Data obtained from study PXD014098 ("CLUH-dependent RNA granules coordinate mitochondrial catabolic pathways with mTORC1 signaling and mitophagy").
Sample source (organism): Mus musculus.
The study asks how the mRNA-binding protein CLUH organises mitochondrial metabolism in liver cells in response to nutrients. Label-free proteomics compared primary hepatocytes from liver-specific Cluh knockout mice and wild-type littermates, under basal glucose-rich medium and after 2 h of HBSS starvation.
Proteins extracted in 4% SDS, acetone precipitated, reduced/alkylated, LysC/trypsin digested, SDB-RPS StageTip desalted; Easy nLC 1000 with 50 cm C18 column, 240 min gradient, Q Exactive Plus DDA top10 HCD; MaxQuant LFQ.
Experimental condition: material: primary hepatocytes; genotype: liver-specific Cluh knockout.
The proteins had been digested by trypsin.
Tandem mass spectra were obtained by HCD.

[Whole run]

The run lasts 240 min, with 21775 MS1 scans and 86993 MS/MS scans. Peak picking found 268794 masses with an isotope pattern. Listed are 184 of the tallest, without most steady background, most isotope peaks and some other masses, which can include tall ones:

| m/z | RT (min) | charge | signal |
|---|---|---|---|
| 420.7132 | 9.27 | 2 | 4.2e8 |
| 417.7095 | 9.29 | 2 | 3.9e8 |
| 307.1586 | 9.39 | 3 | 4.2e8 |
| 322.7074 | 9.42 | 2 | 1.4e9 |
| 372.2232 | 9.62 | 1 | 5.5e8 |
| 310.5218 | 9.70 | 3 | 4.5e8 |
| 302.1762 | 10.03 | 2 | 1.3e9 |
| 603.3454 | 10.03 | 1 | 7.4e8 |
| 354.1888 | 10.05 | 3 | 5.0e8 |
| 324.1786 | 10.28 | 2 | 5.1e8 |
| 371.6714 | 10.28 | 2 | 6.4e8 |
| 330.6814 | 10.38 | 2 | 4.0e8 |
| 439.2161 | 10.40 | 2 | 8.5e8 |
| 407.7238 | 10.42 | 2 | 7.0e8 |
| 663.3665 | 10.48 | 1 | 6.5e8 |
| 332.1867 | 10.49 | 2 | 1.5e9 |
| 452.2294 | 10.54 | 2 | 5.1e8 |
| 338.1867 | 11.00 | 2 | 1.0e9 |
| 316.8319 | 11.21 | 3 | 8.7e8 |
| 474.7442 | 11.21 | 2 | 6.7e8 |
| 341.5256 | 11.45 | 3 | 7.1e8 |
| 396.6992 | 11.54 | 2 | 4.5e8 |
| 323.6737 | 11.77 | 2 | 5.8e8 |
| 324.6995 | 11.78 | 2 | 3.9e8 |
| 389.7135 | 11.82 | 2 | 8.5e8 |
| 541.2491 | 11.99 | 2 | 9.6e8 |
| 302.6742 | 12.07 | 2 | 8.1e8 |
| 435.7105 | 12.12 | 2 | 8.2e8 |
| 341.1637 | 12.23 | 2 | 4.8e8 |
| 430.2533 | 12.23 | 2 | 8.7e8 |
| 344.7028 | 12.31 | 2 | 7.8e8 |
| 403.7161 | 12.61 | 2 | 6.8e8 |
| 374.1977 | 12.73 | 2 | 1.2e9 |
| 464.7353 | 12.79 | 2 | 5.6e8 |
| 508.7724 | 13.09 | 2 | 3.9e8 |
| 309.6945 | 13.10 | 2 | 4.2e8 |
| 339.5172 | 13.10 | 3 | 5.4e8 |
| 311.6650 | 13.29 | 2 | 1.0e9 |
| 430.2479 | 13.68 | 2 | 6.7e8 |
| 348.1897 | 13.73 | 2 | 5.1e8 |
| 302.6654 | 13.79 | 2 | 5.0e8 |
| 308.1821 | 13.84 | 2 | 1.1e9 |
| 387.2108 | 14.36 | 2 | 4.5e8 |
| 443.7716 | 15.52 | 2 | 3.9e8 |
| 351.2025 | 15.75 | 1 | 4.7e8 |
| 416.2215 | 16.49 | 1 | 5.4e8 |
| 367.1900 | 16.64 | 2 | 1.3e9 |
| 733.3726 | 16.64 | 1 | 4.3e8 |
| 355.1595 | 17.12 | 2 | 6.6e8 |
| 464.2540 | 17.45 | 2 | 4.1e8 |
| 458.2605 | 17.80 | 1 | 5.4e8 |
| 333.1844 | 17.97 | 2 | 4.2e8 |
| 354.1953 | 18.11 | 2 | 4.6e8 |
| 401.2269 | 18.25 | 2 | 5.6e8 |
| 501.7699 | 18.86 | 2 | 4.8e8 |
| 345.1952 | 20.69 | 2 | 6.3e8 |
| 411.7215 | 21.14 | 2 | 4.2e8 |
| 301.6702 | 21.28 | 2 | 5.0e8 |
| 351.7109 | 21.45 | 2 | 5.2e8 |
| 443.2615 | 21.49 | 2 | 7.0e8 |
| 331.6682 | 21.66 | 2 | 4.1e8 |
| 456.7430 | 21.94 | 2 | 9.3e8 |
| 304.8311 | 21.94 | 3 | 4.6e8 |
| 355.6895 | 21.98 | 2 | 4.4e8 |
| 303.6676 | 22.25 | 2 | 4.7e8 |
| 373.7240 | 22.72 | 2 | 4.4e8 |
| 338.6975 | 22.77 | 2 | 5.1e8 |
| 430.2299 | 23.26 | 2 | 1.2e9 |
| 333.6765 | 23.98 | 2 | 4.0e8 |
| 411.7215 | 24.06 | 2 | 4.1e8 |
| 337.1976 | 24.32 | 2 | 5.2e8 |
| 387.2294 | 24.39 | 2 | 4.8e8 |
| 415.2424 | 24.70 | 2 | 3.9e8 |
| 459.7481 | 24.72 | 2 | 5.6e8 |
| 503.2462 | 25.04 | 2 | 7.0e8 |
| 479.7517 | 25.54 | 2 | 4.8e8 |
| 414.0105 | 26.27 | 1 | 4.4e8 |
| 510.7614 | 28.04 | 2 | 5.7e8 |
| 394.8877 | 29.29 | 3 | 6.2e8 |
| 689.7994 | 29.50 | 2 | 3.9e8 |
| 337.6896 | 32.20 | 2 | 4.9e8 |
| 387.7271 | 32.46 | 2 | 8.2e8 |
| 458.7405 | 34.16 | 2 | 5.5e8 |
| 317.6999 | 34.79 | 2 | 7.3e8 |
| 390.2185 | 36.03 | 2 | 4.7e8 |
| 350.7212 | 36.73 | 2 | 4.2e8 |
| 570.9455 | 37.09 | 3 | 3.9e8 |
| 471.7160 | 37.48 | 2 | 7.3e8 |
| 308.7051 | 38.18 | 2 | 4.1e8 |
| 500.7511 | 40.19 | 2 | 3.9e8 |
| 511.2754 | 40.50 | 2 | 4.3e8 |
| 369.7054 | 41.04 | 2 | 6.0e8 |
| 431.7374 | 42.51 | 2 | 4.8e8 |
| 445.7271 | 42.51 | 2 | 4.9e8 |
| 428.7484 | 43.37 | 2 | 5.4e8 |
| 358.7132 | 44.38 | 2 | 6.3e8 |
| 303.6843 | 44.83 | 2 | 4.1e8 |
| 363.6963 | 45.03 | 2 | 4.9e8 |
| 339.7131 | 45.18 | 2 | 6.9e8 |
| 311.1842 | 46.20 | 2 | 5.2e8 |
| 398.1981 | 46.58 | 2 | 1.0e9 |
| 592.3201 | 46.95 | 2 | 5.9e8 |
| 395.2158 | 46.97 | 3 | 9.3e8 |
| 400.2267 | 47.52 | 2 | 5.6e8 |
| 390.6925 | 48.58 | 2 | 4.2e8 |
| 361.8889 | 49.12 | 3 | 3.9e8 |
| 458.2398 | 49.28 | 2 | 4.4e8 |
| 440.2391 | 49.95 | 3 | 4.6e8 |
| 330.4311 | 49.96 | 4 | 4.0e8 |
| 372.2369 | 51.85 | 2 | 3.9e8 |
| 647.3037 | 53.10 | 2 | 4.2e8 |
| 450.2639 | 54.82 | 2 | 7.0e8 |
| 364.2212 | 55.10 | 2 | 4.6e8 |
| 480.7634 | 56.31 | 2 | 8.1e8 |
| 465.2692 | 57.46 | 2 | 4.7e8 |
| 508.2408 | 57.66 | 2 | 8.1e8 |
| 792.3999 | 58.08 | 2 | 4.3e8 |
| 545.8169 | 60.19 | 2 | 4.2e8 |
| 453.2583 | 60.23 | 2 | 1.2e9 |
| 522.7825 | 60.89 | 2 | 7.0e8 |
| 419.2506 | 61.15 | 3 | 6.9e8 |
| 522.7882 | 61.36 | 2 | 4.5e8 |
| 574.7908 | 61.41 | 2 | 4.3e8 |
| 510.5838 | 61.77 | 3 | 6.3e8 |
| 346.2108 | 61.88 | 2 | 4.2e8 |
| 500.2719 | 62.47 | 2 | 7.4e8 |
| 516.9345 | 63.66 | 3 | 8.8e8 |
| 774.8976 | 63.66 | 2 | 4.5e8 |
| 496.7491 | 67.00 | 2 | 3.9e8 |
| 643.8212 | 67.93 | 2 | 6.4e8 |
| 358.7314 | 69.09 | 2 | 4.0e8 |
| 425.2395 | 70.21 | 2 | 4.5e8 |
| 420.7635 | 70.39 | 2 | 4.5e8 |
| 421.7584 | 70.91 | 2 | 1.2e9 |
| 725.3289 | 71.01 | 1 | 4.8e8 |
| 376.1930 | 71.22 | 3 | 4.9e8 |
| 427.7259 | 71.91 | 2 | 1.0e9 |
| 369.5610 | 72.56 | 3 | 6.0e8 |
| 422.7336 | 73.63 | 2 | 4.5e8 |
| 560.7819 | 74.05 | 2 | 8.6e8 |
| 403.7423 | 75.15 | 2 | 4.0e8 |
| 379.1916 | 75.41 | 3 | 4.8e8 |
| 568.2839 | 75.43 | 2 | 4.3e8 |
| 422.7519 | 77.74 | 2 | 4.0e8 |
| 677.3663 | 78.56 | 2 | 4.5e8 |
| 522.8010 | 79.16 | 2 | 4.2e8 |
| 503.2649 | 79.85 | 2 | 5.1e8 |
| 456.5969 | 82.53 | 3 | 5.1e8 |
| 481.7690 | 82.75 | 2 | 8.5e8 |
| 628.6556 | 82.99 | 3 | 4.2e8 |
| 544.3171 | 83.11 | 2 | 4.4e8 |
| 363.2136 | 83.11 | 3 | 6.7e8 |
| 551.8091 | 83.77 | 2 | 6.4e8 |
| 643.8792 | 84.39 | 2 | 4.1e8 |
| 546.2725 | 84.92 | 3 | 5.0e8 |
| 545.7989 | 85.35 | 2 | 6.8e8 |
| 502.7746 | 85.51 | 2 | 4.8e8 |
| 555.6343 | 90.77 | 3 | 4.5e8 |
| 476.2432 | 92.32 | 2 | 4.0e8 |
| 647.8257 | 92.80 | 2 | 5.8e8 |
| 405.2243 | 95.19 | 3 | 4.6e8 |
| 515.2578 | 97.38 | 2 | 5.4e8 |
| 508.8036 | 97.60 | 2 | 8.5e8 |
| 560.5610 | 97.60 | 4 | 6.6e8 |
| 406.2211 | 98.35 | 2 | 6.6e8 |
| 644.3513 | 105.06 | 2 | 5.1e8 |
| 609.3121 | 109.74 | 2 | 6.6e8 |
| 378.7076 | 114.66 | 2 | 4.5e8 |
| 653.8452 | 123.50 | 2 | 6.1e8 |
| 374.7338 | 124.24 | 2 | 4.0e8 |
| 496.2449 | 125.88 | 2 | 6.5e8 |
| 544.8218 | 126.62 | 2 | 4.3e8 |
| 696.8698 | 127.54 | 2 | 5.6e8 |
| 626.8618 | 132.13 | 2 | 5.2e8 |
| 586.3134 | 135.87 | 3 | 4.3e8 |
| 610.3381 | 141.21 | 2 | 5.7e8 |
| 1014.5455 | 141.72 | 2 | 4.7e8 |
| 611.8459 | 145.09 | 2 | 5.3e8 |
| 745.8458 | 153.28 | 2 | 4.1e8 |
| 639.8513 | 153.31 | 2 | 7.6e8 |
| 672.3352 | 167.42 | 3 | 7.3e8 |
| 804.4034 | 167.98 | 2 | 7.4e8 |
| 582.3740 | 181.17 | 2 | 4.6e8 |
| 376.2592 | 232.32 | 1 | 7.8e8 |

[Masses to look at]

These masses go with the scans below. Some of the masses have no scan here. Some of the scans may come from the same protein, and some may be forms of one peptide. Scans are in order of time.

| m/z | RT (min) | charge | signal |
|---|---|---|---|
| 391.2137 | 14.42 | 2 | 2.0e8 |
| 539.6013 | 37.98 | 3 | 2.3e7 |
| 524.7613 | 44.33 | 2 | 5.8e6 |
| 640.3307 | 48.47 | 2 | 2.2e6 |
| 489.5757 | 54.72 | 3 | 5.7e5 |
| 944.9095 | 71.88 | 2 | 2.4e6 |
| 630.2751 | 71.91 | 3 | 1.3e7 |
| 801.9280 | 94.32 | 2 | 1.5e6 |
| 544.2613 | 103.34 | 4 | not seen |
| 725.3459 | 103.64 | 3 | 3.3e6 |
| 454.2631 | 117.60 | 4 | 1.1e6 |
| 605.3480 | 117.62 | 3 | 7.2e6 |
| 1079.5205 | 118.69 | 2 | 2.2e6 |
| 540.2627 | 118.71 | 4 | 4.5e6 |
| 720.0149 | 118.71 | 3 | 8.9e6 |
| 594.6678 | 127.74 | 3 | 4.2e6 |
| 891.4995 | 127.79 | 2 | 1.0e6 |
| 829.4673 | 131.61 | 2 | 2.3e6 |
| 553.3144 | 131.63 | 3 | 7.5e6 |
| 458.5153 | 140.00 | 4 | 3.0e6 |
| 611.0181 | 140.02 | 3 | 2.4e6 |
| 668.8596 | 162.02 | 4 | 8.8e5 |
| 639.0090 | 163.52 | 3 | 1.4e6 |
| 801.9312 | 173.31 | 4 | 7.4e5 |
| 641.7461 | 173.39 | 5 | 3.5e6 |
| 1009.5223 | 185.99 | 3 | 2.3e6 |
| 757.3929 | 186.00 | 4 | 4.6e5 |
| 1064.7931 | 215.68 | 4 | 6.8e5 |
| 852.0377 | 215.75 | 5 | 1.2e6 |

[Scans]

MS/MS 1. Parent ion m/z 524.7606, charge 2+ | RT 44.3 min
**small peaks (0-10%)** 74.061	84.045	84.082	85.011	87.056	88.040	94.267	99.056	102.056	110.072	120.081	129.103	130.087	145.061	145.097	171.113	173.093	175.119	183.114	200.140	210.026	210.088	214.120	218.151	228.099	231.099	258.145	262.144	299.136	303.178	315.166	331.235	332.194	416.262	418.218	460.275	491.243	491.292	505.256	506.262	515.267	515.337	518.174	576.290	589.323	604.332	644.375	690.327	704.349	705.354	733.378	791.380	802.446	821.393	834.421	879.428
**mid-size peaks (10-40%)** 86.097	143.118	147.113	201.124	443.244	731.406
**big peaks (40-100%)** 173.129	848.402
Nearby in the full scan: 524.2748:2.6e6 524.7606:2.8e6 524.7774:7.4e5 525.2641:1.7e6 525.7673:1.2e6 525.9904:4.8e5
Top hit: SLGSDEQ(deam)IAK
Confidence: 99%
Protein: Peroxisomal acyl-coenzyme A oxidase 2 (Acox2, Q9QXD1)
Peaks accounted for:
| m/z | ion |
|---|---|
| 147.11 | y1 |
| 218.15 | y2 |
| 331.24 | y3 |
| 460.28 | y4 |
| 589.32 | y5 |
| 704.35 | y6 |
| 791.38 | y7 |
| 848.40 | y8 |
| 201.12 | b2 |
| 258.15 | b3 |
| 129.10 | y1-H2O |
| 130.09 | y1-NH3 |
| 200.14 | y2-H2O |
| 183.11 | b2-H2O |
| 173.13 | a2 |
| 143.12 | LG-CO internal |
| 145.06 | GS internal |
| 171.11 | LG internal |
| 84.05 | E-H2O immonium |
| 84.08 | K-NH3 immonium |
| 86.10 | L/I immonium |
| 88.04 | D immonium |
| 102.06 | E immonium |

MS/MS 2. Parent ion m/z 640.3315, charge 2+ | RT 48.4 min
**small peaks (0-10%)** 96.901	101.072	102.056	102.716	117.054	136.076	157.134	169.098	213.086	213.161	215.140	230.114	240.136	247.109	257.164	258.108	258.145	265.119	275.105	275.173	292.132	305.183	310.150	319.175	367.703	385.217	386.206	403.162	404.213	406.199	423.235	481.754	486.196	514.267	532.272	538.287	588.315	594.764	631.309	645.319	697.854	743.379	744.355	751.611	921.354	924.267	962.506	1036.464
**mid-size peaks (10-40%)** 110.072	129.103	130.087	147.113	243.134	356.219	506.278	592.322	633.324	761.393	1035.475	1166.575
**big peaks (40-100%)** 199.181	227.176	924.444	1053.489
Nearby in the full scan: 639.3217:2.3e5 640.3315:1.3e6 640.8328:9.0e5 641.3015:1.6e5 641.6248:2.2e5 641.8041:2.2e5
Top hit: ILEYQTQQ(deam)QK
Confidence: 70%
Alternative assignments: ILEYQTQ(deam)QQK - 30%
Protein: Peroxisomal acyl-coenzyme A oxidase 2 (Acox2, Q9QXD1)
Peaks accounted for, assuming the first:
| m/z | ion |
|---|---|
| 147.11 | y1 |
| 275.17 | y2 |
| 404.21 | y3 |
| 532.27 | y4 |
| 633.32 | y5 |
| 924.44 | y7 |
| 1053.49 | y8 |
| 1166.58 | y9 |
| 227.18 | b2 |
| 356.22 | b3 |
| 129.10 | y1-H2O |
| 130.09 | y1-NH3 |
| 258.15 | y2-NH3 |
| 386.21 | y3-H2O |
| 514.27 | y4-H2O |
| 744.36 | y6-NH3 |
| 1035.48 | y8-H2O |
| 1036.46 | y8-NH3 |
| 199.18 | a2 |
| 215.14 | LE-CO internal |
| 230.11 | QT internal |
| 243.13 | LE internal |
| 258.11 | QQ(deam) internal |
| 292.13 | YQ internal |
| 406.20 | LEY internal |
| 101.07 | Q immonium |
| 102.06 | E immonium |
| 136.08 | Y immonium |

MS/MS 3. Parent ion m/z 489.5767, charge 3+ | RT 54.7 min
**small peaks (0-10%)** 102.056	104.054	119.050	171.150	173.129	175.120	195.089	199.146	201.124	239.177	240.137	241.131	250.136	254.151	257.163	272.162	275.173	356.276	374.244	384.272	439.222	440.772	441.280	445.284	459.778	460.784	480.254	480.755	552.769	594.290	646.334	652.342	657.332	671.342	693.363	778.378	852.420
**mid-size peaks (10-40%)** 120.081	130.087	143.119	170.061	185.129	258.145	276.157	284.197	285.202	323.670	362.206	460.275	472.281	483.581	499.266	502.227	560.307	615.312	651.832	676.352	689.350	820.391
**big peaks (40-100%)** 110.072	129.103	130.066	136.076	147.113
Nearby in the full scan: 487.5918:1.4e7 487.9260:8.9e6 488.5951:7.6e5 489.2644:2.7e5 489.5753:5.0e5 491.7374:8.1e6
Top hit: TRDELYEDAVQK
Confidence: 99%
Protein: Peroxisomal acyl-coenzyme A oxidase 2 (Acox2, Q9QXD1)
Peaks accounted for:
| m/z | ion |
|---|---|
| 147.11 | y1 |
| 275.17 | y2 |
| 374.24 | y3 |
| 445.28 | y4 |
| 560.31 | y5 |
| 689.35 | y6 |
| 852.42 | y7 |
| 502.23 | b4 |
| 615.31 | b5 |
| 778.38 | b6 |
| 129.10 | y1-H2O |
| 130.09 | y1-NH3 |
| 257.16 | y2-H2O |
| 258.15 | y2-NH3 |
| 671.34 | y6-H2O |
| 241.13 | b2-NH3 |
| 483.58 | prec-H2O(3+) |
| 102.06 | E immonium |
| 136.08 | Y immonium |

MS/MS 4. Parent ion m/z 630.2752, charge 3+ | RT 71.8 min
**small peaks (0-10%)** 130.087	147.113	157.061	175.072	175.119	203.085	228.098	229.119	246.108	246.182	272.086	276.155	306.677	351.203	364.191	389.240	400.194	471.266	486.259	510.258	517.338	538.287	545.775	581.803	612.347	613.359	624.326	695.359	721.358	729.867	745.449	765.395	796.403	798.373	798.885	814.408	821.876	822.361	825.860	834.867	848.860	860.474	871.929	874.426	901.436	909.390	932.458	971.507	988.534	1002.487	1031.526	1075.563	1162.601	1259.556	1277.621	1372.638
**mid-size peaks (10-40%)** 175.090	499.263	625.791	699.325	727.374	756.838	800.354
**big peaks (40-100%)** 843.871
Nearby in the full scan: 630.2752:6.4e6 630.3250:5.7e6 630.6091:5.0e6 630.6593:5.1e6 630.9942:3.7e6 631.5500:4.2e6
Top hit: AMSSDFC(cam)AQGTEIC(cam)RR
Confidence: 99%
Protein: Peroxisomal acyl-coenzyme A oxidase 2 (Acox2, Q9QXD1)
Peaks accounted for:
| m/z | ion |
|---|---|
| 175.12 | y1 |
| 510.26 | y8(2+) |
| 545.78 | y9(2+) |
| 625.79 | y10(2+) |
| 699.33 | y11(2+) |
| 756.84 | y12(2+) |
| 800.35 | y13(2+) |
| 843.87 | y14(2+) |
| 909.39 | y15(2+) |
| 203.09 | b2 |
| 874.43 | y7-NH3 |
| 1002.49 | y8-NH3 |
| 834.87 | y14-H2O(2+) |
| 175.09 | a2 |
| 157.06 | SS-H2O internal |
| 175.07 | SS internal |
Probable co-eluting peptide: RGGEVLDSSQDDIKLEK, 3+, precursor 630.33. Ions: y1 147.11, y2 276.16, y3 389.24, b4 400.19, b5 499.26, y4 517.34, b6 612.35, b7 727.37, y6 745.45, b8 814.41, y7 860.47, b9 901.44, y8 988.53, y9 1075.56, y10 1162.60, b12 1259.56, y11 1277.62, b13 1372.64

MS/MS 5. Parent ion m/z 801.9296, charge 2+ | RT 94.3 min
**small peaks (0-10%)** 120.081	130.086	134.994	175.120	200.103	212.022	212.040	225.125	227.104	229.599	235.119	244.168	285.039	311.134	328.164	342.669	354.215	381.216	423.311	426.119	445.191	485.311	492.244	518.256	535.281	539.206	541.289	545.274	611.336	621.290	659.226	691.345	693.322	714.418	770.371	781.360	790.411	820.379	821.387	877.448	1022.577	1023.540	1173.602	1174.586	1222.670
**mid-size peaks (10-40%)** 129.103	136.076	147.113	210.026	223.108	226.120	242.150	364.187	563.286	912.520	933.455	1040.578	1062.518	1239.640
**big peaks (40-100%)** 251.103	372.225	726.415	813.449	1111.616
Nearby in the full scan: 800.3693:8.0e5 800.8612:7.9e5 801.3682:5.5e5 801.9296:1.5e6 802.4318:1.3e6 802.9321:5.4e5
Top hit: SYLQAQVSPGSIPQK
Confidence: 99%
Protein: Peroxisomal acyl-coenzyme A oxidase 2 (Acox2, Q9QXD1)
Peaks accounted for:
| m/z | ion |
|---|---|
| 147.11 | y1 |
| 372.23 | y3 |
| 485.31 | y4 |
| 726.42 | y7 |
| 813.45 | y8 |
| 912.52 | y9 |
| 1040.58 | y10 |
| 1111.62 | y11 |
| 251.10 | b2 |
| 364.19 | b3 |
| 492.24 | b4 |
| 563.29 | b5 |
| 691.35 | b6 |
| 790.41 | b7 |
| 877.45 | b8 |
| 129.10 | y1-H2O |
| 130.09 | y1-NH3 |
| 354.22 | y3-H2O |
| 1022.58 | y10-H2O |
| 1023.54 | y10-NH3 |
| 611.34 | y12-H2O(2+) |
| 545.27 | b5-H2O |
| 223.11 | a2 |
| 200.10 | QA internal |
| 226.12 | PQ internal |
| 242.15 | LQ internal |
| 328.16 | QAQ internal |
| 136.08 | Y immonium |

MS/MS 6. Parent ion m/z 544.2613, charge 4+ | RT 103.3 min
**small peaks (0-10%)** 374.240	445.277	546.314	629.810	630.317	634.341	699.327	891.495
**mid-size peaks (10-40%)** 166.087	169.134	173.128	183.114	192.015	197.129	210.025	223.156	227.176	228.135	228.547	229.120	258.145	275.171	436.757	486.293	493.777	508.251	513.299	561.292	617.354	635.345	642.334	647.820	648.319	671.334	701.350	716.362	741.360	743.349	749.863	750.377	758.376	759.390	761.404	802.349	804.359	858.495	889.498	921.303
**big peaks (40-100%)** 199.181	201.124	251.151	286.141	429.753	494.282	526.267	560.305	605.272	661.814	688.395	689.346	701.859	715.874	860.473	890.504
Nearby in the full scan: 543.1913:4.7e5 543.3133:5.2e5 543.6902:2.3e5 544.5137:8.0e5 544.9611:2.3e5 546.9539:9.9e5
Against scan 3, the neutral mass is about 707.31 Da heavier. The peaks in common include that scan's y2, y3, y4, y5 and y6.
Top hit: HLYFM(ox)TRDELYEDAVQK
Confidence: 99%
Protein: Peroxisomal acyl-coenzyme A oxidase 2 (Acox2, Q9QXD1)
Peaks accounted for:
| m/z | ion |
|---|---|
| 275.17 | y2 |
| 374.24 | y3 |
| 445.28 | y4 |
| 560.31 | y5 |
| 689.35 | y6 |
| 251.15 | b2 |
| 605.27 | b9(2+) |
| 661.81 | b10(2+) |
| 743.35 | b11(2+) |
| 258.15 | y2-NH3 |
| 671.33 | y6-H2O |
| 223.16 | a2 |
| 286.14 | DAV internal |

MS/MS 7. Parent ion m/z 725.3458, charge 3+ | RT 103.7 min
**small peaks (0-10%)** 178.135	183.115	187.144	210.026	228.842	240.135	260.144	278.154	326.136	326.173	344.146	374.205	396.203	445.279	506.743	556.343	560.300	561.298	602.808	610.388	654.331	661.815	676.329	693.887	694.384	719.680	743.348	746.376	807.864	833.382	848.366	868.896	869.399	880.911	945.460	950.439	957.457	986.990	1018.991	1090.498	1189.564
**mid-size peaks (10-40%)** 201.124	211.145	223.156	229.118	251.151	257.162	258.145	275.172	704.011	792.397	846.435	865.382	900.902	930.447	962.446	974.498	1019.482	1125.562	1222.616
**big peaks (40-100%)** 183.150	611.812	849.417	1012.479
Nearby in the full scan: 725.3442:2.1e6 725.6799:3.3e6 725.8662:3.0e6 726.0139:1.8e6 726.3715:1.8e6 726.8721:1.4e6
The same neutral mass as scan 6, at another charge and at about the same time. Shared peaks include that scan's b2, b10(2+), b11(2+), y2, y4 and y5.
Top hit: HLYFM(ox)TRDELYEDAVQK
Confidence: 99%
Protein: Peroxisomal acyl-coenzyme A oxidase 2 (Acox2, Q9QXD1)
Peaks accounted for:
| m/z | ion |
|---|---|
| 275.17 | y2 |
| 445.28 | y4 |
| 560.30 | y5 |
| 880.91 | y14(2+) |
| 962.45 | y15(2+) |
| 1018.99 | y16(2+) |
| 251.15 | b2 |
| 661.82 | b10(2+) |
| 743.35 | b11(2+) |
| 807.86 | b12(2+) |
| 865.38 | b13(2+) |
| 900.90 | b14(2+) |
| 950.44 | b15(2+) |
| 257.16 | y2-H2O |
| 258.15 | y2-NH3 |
| 930.45 | y15-CH4SO(2+) |
| 986.99 | y16-CH4SO(2+) |
| 396.20 | b3-H2O |
| 223.16 | a2 |
| 704.01 | prec-CH4SO(3+) |

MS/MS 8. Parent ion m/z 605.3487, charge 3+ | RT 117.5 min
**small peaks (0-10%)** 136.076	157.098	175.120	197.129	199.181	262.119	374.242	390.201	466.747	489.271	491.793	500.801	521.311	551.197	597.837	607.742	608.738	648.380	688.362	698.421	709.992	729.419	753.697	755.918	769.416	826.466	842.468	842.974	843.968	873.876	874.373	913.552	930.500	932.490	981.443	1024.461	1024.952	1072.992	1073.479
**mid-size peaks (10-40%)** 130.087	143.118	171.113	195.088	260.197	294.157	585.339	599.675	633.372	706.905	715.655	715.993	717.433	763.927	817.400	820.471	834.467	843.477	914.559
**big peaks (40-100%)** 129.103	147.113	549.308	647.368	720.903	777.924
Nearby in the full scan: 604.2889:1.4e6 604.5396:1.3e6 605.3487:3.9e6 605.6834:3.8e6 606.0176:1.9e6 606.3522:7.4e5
Top hit: RVESLIQRDPVFNLK
Confidence: 99%
Protein: Peroxisomal acyl-coenzyme A oxidase 2 (Acox2, Q9QXD1)
Peaks accounted for:
| m/z | ion |
|---|---|
| 147.11 | y1 |
| 260.20 | y2 |
| 374.24 | y3 |
| 521.31 | y4 |
| 717.43 | y6 |
| 585.34 | b5 |
| 698.42 | b6 |
| 491.79 | b8(2+) |
| 549.31 | b9(2+) |
| 597.84 | b10(2+) |
| 647.37 | b11(2+) |
| 720.90 | b12(2+) |
| 777.92 | b13(2+) |
| 834.47 | b14(2+) |
| 129.10 | y1-H2O |
| 130.09 | y1-NH3 |
| 706.91 | y12-NH3(2+) |
| 820.47 | y14-H2O(2+) |
| 769.42 | b13-NH3(2+) |
| 599.68 | prec-NH3(3+) |
| 197.13 | PV internal |
| 262.12 | FN internal |

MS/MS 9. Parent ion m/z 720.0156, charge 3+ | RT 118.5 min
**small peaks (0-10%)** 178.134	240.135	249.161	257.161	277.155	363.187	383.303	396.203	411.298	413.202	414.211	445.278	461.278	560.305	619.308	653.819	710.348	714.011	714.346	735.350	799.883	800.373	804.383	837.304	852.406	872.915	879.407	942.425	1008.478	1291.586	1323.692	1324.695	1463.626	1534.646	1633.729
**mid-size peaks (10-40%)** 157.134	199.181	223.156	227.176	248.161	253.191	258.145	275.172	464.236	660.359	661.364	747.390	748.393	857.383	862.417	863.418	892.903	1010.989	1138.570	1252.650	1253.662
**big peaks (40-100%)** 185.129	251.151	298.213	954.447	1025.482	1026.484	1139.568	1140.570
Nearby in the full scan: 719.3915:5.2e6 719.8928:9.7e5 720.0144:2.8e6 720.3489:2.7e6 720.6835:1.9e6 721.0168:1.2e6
Against scan 7, the neutral mass is about 15.99 Da lighter. Shared peaks include that scan's b2, y2, y4 and y5. Moved by the same mass, divided by the ion's charge: scan 7's b10(2+) to 653.82, b11(2+) to 735.35, b13(2+) to 857.38, b14(2+) to 892.90, y14(2+) to 872.92.
Top hit: HLYFMTRDELYEDAVQK
Confidence: 99%
Protein: Peroxisomal acyl-coenzyme A oxidase 2 (Acox2, Q9QXD1)
Peaks accounted for:
| m/z | ion |
|---|---|
| 275.17 | y2 |
| 445.28 | y4 |
| 560.31 | y5 |
| 852.41 | y7 |
| 872.92 | y14(2+) |
| 954.45 | y15(2+) |
| 1010.99 | y16(2+) |
| 251.15 | b2 |
| 414.21 | b3 |
| 653.82 | b10(2+) |
| 735.35 | b11(2+) |
| 857.38 | b13(2+) |
| 892.90 | b14(2+) |
| 257.16 | y2-H2O |
| 258.15 | y2-NH3 |
| 396.20 | b3-H2O |
| 223.16 | a2 |
| 714.01 | prec-H2O(3+) |
| 714.35 | prec-NH3(3+) |

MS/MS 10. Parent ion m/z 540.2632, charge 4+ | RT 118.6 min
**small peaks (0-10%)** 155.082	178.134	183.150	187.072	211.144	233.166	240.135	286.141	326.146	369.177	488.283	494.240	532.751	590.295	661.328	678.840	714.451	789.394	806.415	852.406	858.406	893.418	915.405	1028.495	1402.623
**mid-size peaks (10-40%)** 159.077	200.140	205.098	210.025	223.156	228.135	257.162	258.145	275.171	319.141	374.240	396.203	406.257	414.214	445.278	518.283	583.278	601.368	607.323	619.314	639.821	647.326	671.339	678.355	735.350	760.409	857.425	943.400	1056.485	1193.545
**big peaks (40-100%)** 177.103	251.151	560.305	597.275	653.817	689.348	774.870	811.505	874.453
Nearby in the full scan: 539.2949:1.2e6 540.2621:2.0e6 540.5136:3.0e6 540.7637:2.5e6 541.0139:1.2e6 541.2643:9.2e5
The same neutral mass as scan 9, in a different charge state and at about the same time. The peaks in common include scan 9's b2, b3, b10(2+), b11(2+), y2, y4, y5 and y7.
Top hit: HLYFMTRDELYEDAVQK
Confidence: 99%
Protein: Peroxisomal acyl-coenzyme A oxidase 2 (Acox2, Q9QXD1)
Peaks accounted for:
| m/z | ion |
|---|---|
| 275.17 | y2 |
| 374.24 | y3 |
| 445.28 | y4 |
| 560.31 | y5 |
| 689.35 | y6 |
| 852.41 | y7 |
| 251.15 | b2 |
| 414.21 | b3 |
| 532.75 | b8(2+) |
| 1193.55 | b9 |
| 597.28 | b9(2+) |
| 653.82 | b10(2+) |
| 735.35 | b11(2+) |
| 257.16 | y2-H2O |
| 258.15 | y2-NH3 |
| 671.34 | y6-H2O |
| 396.20 | b3-H2O |
| 223.16 | a2 |
| 159.08 | DA-CO internal |
| 187.07 | DA internal |
| 200.14 | VQ-CO internal |
| 228.14 | VQ internal |
| 286.14 | DAV internal |

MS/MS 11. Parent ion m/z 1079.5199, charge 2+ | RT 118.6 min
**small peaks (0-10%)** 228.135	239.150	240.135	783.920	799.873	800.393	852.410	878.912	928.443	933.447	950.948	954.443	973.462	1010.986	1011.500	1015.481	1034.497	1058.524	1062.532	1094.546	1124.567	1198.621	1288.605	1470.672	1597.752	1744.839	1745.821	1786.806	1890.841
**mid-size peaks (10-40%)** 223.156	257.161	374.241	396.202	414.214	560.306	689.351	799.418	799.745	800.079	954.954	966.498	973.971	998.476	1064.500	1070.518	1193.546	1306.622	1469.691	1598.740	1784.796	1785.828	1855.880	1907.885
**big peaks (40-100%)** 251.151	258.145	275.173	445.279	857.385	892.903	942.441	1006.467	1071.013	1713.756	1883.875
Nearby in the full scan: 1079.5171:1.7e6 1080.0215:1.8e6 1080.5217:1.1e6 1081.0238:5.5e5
Same neutral mass as scan 9, in a different charge state and at about the same time. Recurring here: scan 9's b13(2+), b14(2+), y2, y4, y5, y7, y15(2+) and y16(2+).
Top hit: HLYFMTRDELYEDAVQK
Confidence: 99%
Protein: Peroxisomal acyl-coenzyme A oxidase 2 (Acox2, Q9QXD1)
Peaks accounted for:
| m/z | ion |
|---|---|
| 275.17 | y2 |
| 374.24 | y3 |
| 445.28 | y4 |
| 560.31 | y5 |
| 689.35 | y6 |
| 852.41 | y7 |
| 1094.55 | y9 |
| 1597.75 | y13 |
| 1744.84 | y14 |
| 1907.89 | y15 |
| 954.44 | y15(2+) |
| 1010.99 | y16(2+) |
| 251.15 | b2 |
| 414.21 | b3 |
| 1064.50 | b8 |
| 1193.55 | b9 |
| 1306.62 | b10 |
| 1469.69 | b11 |
| 1598.74 | b12 |
| 799.87 | b12(2+) |
| 1713.76 | b13 |
| 857.39 | b13(2+) |
| 1784.80 | b14 |
| 892.90 | b14(2+) |
| 1883.88 | b15 |
| 942.44 | b15(2+) |
| 1006.47 | b16(2+) |
| 257.16 | y2-H2O |
| 258.15 | y2-NH3 |
| 1890.84 | y15-NH3 |
| 396.20 | b3-H2O |
| 1288.61 | b10-H2O |
| 933.45 | b15-H2O(2+) |
| 223.16 | a2 |
| 1855.88 | a15 |
| 1070.52 | prec-H2O(2+) |
| 1071.01 | prec-NH3(2+) |
| 228.14 | VQ internal |

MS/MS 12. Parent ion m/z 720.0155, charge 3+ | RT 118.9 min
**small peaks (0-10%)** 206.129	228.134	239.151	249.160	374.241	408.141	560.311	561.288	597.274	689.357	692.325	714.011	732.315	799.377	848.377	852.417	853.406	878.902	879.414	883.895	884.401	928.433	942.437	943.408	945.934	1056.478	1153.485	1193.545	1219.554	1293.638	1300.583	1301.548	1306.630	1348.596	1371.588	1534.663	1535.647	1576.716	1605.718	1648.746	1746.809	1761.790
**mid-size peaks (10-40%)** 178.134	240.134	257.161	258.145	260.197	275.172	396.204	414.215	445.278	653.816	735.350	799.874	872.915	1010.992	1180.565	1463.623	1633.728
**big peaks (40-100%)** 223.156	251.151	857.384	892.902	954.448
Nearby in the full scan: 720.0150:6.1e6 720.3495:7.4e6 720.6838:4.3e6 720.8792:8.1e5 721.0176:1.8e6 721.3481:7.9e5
The same precursor as scan 9 and at about the same time. The peaks in common include that scan's b14(2+), y2, y4, y5, y7, y14(2+), y15(2+) and y16(2+).
Top hit: HLYFMTRDELYEDAVQK
Confidence: 99%
Protein: Peroxisomal acyl-coenzyme A oxidase 2 (Acox2, Q9QXD1)
Peaks accounted for:
| m/z | ion |
|---|---|
| 275.17 | y2 |
| 374.24 | y3 |
| 445.28 | y4 |
| 560.31 | y5 |
| 852.42 | y7 |
| 799.38 | y13(2+) |
| 872.92 | y14(2+) |
| 954.45 | y15(2+) |
| 1010.99 | y16(2+) |
| 251.15 | b2 |
| 414.22 | b3 |
| 561.29 | b4 |
| 692.33 | b5 |
| 1193.55 | b9 |
| 597.27 | b9(2+) |
| 1306.63 | b10 |
| 653.82 | b10(2+) |
| 735.35 | b11(2+) |
| 799.87 | b12(2+) |
| 857.38 | b13(2+) |
| 892.90 | b14(2+) |
| 942.44 | b15(2+) |
| 257.16 | y2-H2O |
| 258.15 | y2-NH3 |
| 945.93 | y15-NH3(2+) |
| 396.20 | b3-H2O |
| 848.38 | b13-H2O(2+) |
| 883.90 | b14-H2O(2+) |
| 223.16 | a2 |
| 714.01 | prec-H2O(3+) |
| 228.13 | VQ internal |
| 408.14 | YED internal |
| 884.40 | b14-H2O(2+) 13C |

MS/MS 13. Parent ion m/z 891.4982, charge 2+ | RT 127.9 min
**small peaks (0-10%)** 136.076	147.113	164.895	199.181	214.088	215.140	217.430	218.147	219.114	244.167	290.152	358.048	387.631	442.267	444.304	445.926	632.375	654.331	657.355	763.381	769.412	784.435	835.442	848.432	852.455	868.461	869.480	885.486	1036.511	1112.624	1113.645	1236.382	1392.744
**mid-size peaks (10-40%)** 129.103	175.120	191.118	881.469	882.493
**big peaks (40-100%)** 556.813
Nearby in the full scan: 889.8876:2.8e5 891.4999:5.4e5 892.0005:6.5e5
Top hit: LTNILDGGIPNTELRR
Confidence: 90%
Protein: Peroxisomal acyl-coenzyme A oxidase 2 (Acox2, Q9QXD1)
Peaks accounted for:
| m/z | ion |
|---|---|
| 175.12 | y1 |
| 444.30 | y3 |
| 885.49 | y7 |
| 1112.62 | y10 |
| 556.81 | y10(2+) |
| 215.14 | b2 |
| 442.27 | b4 |
| 784.44 | b8 |
| 868.46 | y7-NH3 |
| 882.49 | prec-H2O(2+) |

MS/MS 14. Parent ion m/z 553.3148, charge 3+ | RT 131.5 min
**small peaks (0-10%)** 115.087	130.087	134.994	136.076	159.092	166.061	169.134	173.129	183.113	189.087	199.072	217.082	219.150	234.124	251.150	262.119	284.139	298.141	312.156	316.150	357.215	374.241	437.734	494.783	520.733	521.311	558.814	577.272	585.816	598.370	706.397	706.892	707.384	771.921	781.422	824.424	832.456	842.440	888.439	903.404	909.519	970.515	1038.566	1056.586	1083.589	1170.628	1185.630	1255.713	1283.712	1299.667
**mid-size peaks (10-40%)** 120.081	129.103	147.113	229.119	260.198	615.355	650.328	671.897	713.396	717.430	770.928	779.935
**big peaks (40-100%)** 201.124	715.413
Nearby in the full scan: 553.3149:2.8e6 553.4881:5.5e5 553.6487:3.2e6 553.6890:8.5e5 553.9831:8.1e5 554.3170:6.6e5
Compared with scan 8, this peptide measures about 156.10 Da lighter. Recurring here: scan 8's y1, y2, y3, y4 and y6.
Top hit: VESLIQRDPVFNLK
Confidence: 99%
Protein: Peroxisomal acyl-coenzyme A oxidase 2 (Acox2, Q9QXD1)
Peaks accounted for:
| m/z | ion |
|---|---|
| 147.11 | y1 |
| 260.20 | y2 |
| 374.24 | y3 |
| 521.31 | y4 |
| 717.43 | y6 |
| 832.46 | y7 |
| 494.78 | y8(2+) |
| 558.81 | y9(2+) |
| 615.36 | y10(2+) |
| 671.90 | y11(2+) |
| 715.41 | y12(2+) |
| 779.94 | y13(2+) |
| 229.12 | b2 |
| 316.15 | b3 |
| 1038.57 | b9 |
| 129.10 | y1-H2O |
| 130.09 | y1-NH3 |
| 357.22 | y3-NH3 |
| 770.93 | y13-H2O(2+) |
| 298.14 | b3-H2O |
| 201.12 | a2 |
| 189.09 | ES-CO internal |
| 199.07 | ES-H2O internal |
| 217.08 | ES internal |
| 234.12 | FN-CO internal |
| 262.12 | FN internal |
| 312.16 | DPV internal |
| 120.08 | F immonium |

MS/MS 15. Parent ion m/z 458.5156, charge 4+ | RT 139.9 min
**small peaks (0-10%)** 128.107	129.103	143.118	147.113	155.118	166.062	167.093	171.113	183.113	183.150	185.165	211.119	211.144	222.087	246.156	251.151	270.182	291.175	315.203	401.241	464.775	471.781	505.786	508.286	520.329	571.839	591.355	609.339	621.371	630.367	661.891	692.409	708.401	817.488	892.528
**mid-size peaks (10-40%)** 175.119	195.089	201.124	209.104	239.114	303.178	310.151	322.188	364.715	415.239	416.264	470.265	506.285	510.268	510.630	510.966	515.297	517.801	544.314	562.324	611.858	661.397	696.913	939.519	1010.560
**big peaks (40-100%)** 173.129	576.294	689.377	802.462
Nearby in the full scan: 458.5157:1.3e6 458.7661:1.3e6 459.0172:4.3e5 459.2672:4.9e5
Top hit: TVTHAVVLAHLIC(cam)LGAR
Confidence: 99%
Protein: Peroxisomal acyl-coenzyme A oxidase 2 (Acox2, Q9QXD1)
Peaks accounted for:
| m/z | ion |
|---|---|
| 175.12 | y1 |
| 246.16 | y2 |
| 303.18 | y3 |
| 416.26 | y4 |
| 576.29 | y5 |
| 689.38 | y6 |
| 802.46 | y7 |
| 939.52 | y8 |
| 470.27 | y8(2+) |
| 1010.56 | y9 |
| 505.79 | y9(2+) |
| 562.32 | y10(2+) |
| 611.86 | y11(2+) |
| 661.40 | y12(2+) |
| 696.91 | y13(2+) |
| 510.63 | y14(3+) |
| 544.31 | y15(3+) |
| 201.12 | b2 |
| 510.27 | b5 |
| 609.34 | b6 |
| 708.40 | b7 |
| 892.53 | b9 |
| 515.30 | b10(2+) |
| 571.84 | b11(2+) |
| 183.11 | b2-H2O |
| 173.13 | a2 |
| 143.12 | AV-CO internal |
| 171.11 | AV internal |
| 209.10 | HA internal |
| 211.12 | TH-CO internal |
| 239.11 | TH internal |
| 251.15 | HL internal |
| 270.18 | AVV internal |
| 310.15 | THA internal |
| 322.19 | LAH internal |
| 510.97 | y14(3+) 13C |

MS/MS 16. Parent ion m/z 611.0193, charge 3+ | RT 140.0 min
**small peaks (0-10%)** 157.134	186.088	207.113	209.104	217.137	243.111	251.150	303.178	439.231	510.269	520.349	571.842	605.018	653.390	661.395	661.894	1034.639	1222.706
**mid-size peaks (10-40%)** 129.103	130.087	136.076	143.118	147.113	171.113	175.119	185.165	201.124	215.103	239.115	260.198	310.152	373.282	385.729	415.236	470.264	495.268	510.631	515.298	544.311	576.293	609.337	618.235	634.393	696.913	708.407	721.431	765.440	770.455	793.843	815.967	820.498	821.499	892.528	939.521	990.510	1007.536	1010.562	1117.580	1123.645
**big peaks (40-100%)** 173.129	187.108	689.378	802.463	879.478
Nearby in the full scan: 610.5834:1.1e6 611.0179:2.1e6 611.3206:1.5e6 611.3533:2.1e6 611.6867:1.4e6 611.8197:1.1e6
Same neutral mass as scan 15, in a different charge state and at about the same time. Shared peaks include scan 15's y7, y8, y8(2+), y9, y12(2+), y13(2+), y14(3+) and y15(3+).
Top hit: TVTHAVVLAHLIC(cam)LGAR
Confidence: 99%
Protein: Peroxisomal acyl-coenzyme A oxidase 2 (Acox2, Q9QXD1)
Peaks accounted for:
| m/z | ion |
|---|---|
| 175.12 | y1 |
| 303.18 | y3 |
| 576.29 | y5 |
| 689.38 | y6 |
| 802.46 | y7 |
| 939.52 | y8 |
| 470.26 | y8(2+) |
| 1010.56 | y9 |
| 1123.65 | y10 |
| 1222.71 | y11 |
| 661.40 | y12(2+) |
| 696.91 | y13(2+) |
| 765.44 | y14(2+) |
| 510.63 | y14(3+) |
| 815.97 | y15(2+) |
| 544.31 | y15(3+) |
| 201.12 | b2 |
| 439.23 | b4 |
| 510.27 | b5 |
| 609.34 | b6 |
| 708.41 | b7 |
| 892.53 | b9 |
| 515.30 | b10(2+) |
| 571.84 | b11(2+) |
| 173.13 | a2 |
| 605.02 | prec-H2O(3+) |
| 143.12 | AV-CO internal |
| 171.11 | AV internal |
| 209.10 | HA internal |
| 239.12 | TH internal |
| 251.15 | HL internal |
| 310.15 | THA internal |
| 661.89 | y12(2+) 13C |
Probable co-eluting peptide: DVQNMNFLLK, 2+, precursor 611.32. Ions: y1 147.11, b2 215.10, y2 260.20, y3 373.28, y4 520.35, y5 634.39, y7 879.48, y8 1007.54

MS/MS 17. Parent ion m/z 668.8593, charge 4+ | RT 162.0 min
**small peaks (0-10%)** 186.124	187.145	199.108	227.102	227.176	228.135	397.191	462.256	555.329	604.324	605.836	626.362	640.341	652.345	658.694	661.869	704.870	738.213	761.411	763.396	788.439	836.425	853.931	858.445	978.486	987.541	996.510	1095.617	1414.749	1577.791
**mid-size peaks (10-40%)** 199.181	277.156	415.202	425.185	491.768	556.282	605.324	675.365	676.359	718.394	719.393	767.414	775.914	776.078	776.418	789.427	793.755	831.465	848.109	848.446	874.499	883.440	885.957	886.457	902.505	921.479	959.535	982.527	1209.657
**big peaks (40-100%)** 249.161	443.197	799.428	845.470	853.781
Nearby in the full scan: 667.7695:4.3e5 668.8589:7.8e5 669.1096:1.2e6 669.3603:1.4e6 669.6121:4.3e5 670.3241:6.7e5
Top hit: IYADRVLAGYNNLNLHGIAMNAIR
Confidence: 99%
Protein: Peroxisomal acyl-coenzyme A oxidase 2 (Acox2, Q9QXD1)
Peaks accounted for:
| m/z | ion |
|---|---|
| 604.32 | y5 |
| 675.37 | y6 |
| 788.44 | y7 |
| 845.47 | y8 |
| 982.53 | y9 |
| 491.77 | y9(2+) |
| 1095.62 | y10 |
| 1209.66 | y11 |
| 605.32 | y11(2+) |
| 661.87 | y12(2+) |
| 775.91 | y14(2+) |
| 885.96 | y16(2+) |
| 921.48 | y17(2+) |
| 652.35 | y18(3+) |
| 799.43 | y22(3+) |
| 853.78 | y23(3+) |
| 277.16 | b2 |
| 718.39 | b6 |
| 831.47 | b7 |
| 902.51 | b8 |
| 959.54 | b9 |
| 1577.79 | b14 |
| 767.41 | y14-NH3(2+) |
| 249.16 | a2 |
| 228.14 | NL internal |
| 776.42 | y14(2+) 13C |
| 886.46 | y16(2+) 13C |

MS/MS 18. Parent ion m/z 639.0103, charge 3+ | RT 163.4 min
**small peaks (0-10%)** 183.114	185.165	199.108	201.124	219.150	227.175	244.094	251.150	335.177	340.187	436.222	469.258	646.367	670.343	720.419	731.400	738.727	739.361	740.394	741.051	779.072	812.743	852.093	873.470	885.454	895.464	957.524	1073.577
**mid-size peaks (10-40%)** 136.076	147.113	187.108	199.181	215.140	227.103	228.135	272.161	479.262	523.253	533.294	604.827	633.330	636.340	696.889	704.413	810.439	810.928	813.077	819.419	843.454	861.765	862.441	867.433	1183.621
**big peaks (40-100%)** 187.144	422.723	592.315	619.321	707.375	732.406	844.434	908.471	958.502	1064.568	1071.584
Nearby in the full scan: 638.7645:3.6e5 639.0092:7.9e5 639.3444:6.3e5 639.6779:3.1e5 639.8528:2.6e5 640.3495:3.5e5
Top hit: RDFSLLPELHALSTGMK
Confidence: 99%
Protein: Peroxisomal acyl-coenzyme A oxidase 2 (Acox2, Q9QXD1)
Peaks accounted for:
| m/z | ion |
|---|---|
| 147.11 | y1 |
| 335.18 | y3 |
| 436.22 | y4 |
| 523.25 | y5 |
| 636.34 | y6 |
| 707.38 | y7 |
| 844.43 | y8 |
| 422.72 | y8(2+) |
| 957.52 | y9 |
| 479.26 | y9(2+) |
| 1183.62 | y11 |
| 592.32 | y11(2+) |
| 619.32 | b5 |
| 732.41 | b6 |
| 958.50 | b8 |
| 1071.58 | b9 |
| 604.83 | b10(2+) |
| 696.89 | b12(2+) |
| 740.39 | b13(2+) |
| 731.40 | b13-H2O(2+) |
| 810.44 | b15-H2O(2+) |
| 810.93 | b15-NH3(2+) |
| 704.41 | a6 |
| 633.33 | prec-NH3(3+) |
| 183.11 | SL-H2O internal |
| 199.11 | PE-CO internal |
| 199.18 | LL-CO internal |
| 201.12 | SL internal |
| 227.10 | PE internal |
| 227.18 | LL internal |
| 251.15 | LH internal |
| 272.16 | ALS internal |
| 340.19 | LPE internal |

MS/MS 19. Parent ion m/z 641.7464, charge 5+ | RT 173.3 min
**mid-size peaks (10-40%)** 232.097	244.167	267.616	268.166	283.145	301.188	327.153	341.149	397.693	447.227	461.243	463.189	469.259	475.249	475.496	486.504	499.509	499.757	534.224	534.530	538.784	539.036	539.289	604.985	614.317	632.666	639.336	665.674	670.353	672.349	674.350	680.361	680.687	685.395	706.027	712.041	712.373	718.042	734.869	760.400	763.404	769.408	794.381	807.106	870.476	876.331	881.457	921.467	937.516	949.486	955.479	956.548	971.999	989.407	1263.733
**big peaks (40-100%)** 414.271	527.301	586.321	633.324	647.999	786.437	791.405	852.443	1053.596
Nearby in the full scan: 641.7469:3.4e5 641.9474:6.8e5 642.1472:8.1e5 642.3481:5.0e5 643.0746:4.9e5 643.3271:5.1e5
Top hit: HGMHAFIVPIRSLEDHTPLPGITVGDIGPK
Confidence: 99%
Protein: Peroxisomal acyl-coenzyme A oxidase 2 (Acox2, Q9QXD1)
Peaks accounted for:
| m/z | ion |
|---|---|
| 244.17 | y2 |
| 301.19 | y3 |
| 414.27 | y4 |
| 586.32 | y6 |
| 685.40 | y7 |
| 786.44 | y8 |
| 956.55 | y10 |
| 1053.60 | y11 |
| 527.30 | y11(2+) |
| 1263.73 | y13 |
| 463.19 | b4 |
| 232.10 | b4(2+) |
| 534.22 | b5 |
| 267.62 | b5(2+) |
| 341.15 | b6(2+) |
| 794.38 | b7 |
| 397.69 | b7(2+) |
| 447.23 | b8(2+) |
| 852.44 | b15(2+) |
| 614.32 | b16(3+) |
| 648.00 | b17(3+) |
| 718.04 | b19(3+) |
| 769.41 | b21(3+) |
| 807.11 | b22(3+) |
| 268.17 | LPG internal |
| 469.26 | HAFI internal |

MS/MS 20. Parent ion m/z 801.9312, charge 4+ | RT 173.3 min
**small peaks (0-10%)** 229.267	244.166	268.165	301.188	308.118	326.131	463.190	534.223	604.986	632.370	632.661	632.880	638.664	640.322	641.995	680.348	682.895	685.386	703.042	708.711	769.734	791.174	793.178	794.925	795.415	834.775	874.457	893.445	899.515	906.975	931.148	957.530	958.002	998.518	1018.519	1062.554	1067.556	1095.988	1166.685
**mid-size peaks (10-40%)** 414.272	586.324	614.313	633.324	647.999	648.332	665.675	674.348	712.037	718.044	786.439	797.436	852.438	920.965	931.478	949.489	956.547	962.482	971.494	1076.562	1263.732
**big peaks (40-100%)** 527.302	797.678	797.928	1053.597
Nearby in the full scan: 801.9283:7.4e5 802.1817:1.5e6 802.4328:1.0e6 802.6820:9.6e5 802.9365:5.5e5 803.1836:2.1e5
Same neutral mass as scan 19, at another charge and at about the same time. Recurring here: scan 19's y4, y6, y7, y8, y10, y11, y11(2+) and y13.
Top hit: HGMHAFIVPIRSLEDHTPLPGITVGDIGPK
Confidence: 99%
Protein: Peroxisomal acyl-coenzyme A oxidase 2 (Acox2, Q9QXD1)
Peaks accounted for:
| m/z | ion |
|---|---|
| 244.17 | y2 |
| 301.19 | y3 |
| 414.27 | y4 |
| 586.32 | y6 |
| 685.39 | y7 |
| 786.44 | y8 |
| 899.52 | y9 |
| 956.55 | y10 |
| 1053.60 | y11 |
| 527.30 | y11(2+) |
| 1166.69 | y12 |
| 1263.73 | y13 |
| 632.37 | y13(2+) |
| 682.90 | y14(2+) |
| 326.13 | b3 |
| 463.19 | b4 |
| 534.22 | b5 |
| 893.45 | b8 |
| 794.93 | b14(2+) |
| 852.44 | b15(2+) |
| 920.97 | b16(2+) |
| 614.31 | b16(3+) |
| 971.49 | b17(2+) |
| 648.00 | b17(3+) |
| 680.35 | b18(3+) |
| 1076.56 | b19(2+) |
| 718.04 | b19(3+) |
| 931.15 | b26(3+) |
| 308.12 | b3-H2O |
| 962.48 | b17-H2O(2+) |
| 1067.56 | b19-H2O(2+) |
| 797.44 | prec-H2O(4+) |
| 797.68 | prec-NH3(4+) |
| 268.17 | LPG internal |
| 648.33 | b17(3+) 13C |
| 797.93 | prec-NH3(4+) 13C |
| 931.48 | b26(3+) 13C |

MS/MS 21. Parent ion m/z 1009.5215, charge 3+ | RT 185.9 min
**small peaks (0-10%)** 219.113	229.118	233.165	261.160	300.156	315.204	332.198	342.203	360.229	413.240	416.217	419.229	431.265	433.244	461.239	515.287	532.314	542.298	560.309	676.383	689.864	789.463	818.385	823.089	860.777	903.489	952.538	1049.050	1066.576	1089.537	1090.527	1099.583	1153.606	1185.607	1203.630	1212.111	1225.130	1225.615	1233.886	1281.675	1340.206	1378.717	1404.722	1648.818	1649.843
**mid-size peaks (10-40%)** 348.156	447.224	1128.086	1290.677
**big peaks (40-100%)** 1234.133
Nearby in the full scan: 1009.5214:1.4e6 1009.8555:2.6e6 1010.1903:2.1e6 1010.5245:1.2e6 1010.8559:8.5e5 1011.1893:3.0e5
Top hit: FAEVLPDGTYQRLGTPQSNYLGMLVTR
Confidence: 99%
Protein: Peroxisomal acyl-coenzyme A oxidase 2 (Acox2, Q9QXD1)
Peaks accounted for:
| m/z | ion |
|---|---|
| 676.38 | y6 |
| 789.46 | y7 |
| 952.54 | y8 |
| 1066.58 | y9 |
| 1153.61 | y10 |
| 1281.68 | y11 |
| 1378.72 | y12 |
| 689.86 | y12(2+) |
| 903.49 | y16(2+) |
| 1049.05 | y18(2+) |
| 1099.58 | y19(2+) |
| 1128.09 | y20(2+) |
| 1185.61 | y21(2+) |
| 1234.13 | y22(2+) |
| 1290.68 | y23(2+) |
| 1340.21 | y24(2+) |
| 1404.72 | y25(2+) |
| 219.11 | b2 |
| 348.16 | b3 |
| 447.22 | b4 |
| 560.31 | b5 |
| 1648.82 | b15 |
| 1225.13 | y22-H2O(2+) |
| 1225.62 | y22-NH3(2+) |
| 542.30 | b5-H2O |
| 419.23 | a4 |
| 532.31 | a5 |
| 229.12 | EV internal |
| 300.16 | AEV internal |
| 342.20 | EVL internal |
| 413.24 | AEVL internal |

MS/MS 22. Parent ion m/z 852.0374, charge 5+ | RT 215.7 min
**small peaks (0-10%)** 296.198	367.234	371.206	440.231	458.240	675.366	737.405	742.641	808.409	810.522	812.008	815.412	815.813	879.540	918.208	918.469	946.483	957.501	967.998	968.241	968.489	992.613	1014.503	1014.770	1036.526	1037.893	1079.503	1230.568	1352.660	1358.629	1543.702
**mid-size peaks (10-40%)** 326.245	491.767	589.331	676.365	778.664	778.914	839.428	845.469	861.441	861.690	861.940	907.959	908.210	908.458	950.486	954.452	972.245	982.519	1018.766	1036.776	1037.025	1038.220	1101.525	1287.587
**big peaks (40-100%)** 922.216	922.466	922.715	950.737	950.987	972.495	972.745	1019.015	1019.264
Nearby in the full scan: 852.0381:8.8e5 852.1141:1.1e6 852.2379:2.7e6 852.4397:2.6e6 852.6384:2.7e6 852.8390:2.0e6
Compared with scan 17, the neutral mass is about 1583.74 Da heavier. Shared peaks include scan 17's y6, y8, y9 and y9(2+).
Top hit: LAWSLGWSEDGPERIYADRVLAGYNNLNLHGIAMNAIR
Confidence: 60%
Alternative assignments: other - 40%
Protein: Peroxisomal acyl-coenzyme A oxidase 2 (Acox2, Q9QXD1), if the peptide is right
Peaks accounted for:
| m/z | ion |
|---|---|
| 675.37 | y6 |
| 845.47 | y8 |
| 982.52 | y9 |
| 491.77 | y9(2+) |
| 737.41 | y20(3+) |
| 1037.89 | y28(3+) |
| 371.21 | b3 |
| 458.24 | b4 |
| 440.23 | b4-H2O |
| 1038.22 | y28(3+) 13C |
Probable co-eluting peptide: VLILGSGGLSIGQAGEFDYSGSQAVK, 3+, precursor 851.78. Ions: b3 326.25, y6 589.33, y7 676.37, y8 839.43, y9 954.45, y10 1101.53, y11 1230.57, y12 1287.59, y13 1358.63, y15 1543.70

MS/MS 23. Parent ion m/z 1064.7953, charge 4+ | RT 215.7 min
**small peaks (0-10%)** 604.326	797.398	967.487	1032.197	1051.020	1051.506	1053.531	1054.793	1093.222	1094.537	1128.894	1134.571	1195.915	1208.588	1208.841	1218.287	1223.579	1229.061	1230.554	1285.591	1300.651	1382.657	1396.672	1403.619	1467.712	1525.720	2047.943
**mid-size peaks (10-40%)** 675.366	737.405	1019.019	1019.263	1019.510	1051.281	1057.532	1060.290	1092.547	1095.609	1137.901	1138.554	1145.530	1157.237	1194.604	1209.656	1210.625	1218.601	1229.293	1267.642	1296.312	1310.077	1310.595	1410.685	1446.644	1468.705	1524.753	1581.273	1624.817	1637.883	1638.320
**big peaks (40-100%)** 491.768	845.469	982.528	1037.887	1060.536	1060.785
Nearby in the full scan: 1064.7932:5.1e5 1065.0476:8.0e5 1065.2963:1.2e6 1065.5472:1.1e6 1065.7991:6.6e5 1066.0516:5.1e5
Relative to scan 17, this peptide measures about 1583.74 Da heavier. Shared peaks include scan 17's y5, y6, y8, y9, y9(2+), y10 and y11.
Top hit: LAWSLGWSEDGPERIYADRVLAGYNNLNLHGIAMNAIR
Confidence: 90%
Protein: Peroxisomal acyl-coenzyme A oxidase 2 (Acox2, Q9QXD1)
Peaks accounted for:
| m/z | ion |
|---|---|
| 604.33 | y5 |
| 675.37 | y6 |
| 845.47 | y8 |
| 982.53 | y9 |
| 491.77 | y9(2+) |
| 1095.61 | y10 |
| 1209.66 | y11 |
| 737.41 | y20(3+) |
| 1037.89 | y28(3+) |
| 1229.29 | y33(3+) |
| 1145.53 | b10 |
| 1410.69 | b25(2+) |
| 1467.71 | b26(2+) |
| 1581.27 | b28(2+) |
| 1137.90 | b30(3+) |
| 1194.60 | b32(3+) |
| 1218.29 | b33(3+) |
| 1060.29 | prec-H2O(4+) |
| 1060.54 | prec-NH3(4+) |
| 1060.79 | prec-NH3(4+) 13C |

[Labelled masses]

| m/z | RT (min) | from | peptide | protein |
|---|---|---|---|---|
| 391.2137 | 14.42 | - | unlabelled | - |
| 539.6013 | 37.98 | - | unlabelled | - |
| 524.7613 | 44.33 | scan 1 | SLGSDEQ(deam)IAK | Acox2 |
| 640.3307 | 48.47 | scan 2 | ILEYQTQQ(deam)QK (site uncertain) | Acox2 |
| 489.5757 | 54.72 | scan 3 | TRDELYEDAVQK | Acox2 |
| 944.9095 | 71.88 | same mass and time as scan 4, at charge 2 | AMSSDFC(cam)AQGTEIC(cam)RR | Acox2 |
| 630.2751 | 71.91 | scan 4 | AMSSDFC(cam)AQGTEIC(cam)RR | Acox2 |
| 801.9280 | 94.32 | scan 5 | SYLQAQVSPGSIPQK | Acox2 |
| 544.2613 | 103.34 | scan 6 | HLYFM(ox)TRDELYEDAVQK | Acox2 |
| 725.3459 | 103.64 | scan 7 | HLYFM(ox)TRDELYEDAVQK | Acox2 |
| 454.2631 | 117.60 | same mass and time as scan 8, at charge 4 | RVESLIQRDPVFNLK | Acox2 |
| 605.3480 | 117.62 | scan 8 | RVESLIQRDPVFNLK | Acox2 |
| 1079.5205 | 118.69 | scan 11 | HLYFMTRDELYEDAVQK | Acox2 |
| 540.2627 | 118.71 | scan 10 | HLYFMTRDELYEDAVQK | Acox2 |
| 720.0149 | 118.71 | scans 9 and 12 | HLYFMTRDELYEDAVQK | Acox2 |
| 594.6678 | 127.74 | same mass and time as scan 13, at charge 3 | LTNILDGGIPNTELRR | Acox2 |
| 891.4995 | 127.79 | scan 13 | LTNILDGGIPNTELRR | Acox2 |
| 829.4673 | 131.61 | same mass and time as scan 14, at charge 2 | VESLIQRDPVFNLK | Acox2 |
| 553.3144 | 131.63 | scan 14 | VESLIQRDPVFNLK | Acox2 |
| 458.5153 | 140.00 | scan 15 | TVTHAVVLAHLIC(cam)LGAR | Acox2 |
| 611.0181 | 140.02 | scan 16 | TVTHAVVLAHLIC(cam)LGAR | Acox2 |
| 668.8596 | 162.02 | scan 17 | IYADRVLAGYNNLNLHGIAMNAIR | Acox2 |
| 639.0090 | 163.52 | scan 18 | RDFSLLPELHALSTGMK | Acox2 |
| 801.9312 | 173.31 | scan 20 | HGMHAFIVPIRSLEDHTPLPGITVGDIGPK | Acox2 |
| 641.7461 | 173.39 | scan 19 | HGMHAFIVPIRSLEDHTPLPGITVGDIGPK | Acox2 |
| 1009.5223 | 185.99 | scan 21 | FAEVLPDGTYQRLGTPQSNYLGMLVTR | Acox2 |
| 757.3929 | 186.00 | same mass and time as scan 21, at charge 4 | FAEVLPDGTYQRLGTPQSNYLGMLVTR | Acox2 |
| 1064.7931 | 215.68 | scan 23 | LAWSLGWSEDGPERIYADRVLAGYNNLNLHGIAMNAIR | Acox2 |
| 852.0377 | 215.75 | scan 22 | LAWSLGWSEDGPERIYADRVLAGYNNLNLHGIAMNAIR (uncertain) | Acox2, if the peptide is right |

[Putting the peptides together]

- Scans 1, 2, 3, 4, 5, 6, 7, 8, 9, 10, 11, 12, 13, 14, 15, 16, 17, 18, 19, 20, 21 and 23: 15 peptides of Peroxisomal acyl-coenzyme A oxidase 2 (Acox2, Q9QXD1). These scans cover residues 36-83, 90-137, 198-244, 271-297, 337-346, 378-410 and 454-468 of its 681 residues. Scan 22 may belong here too.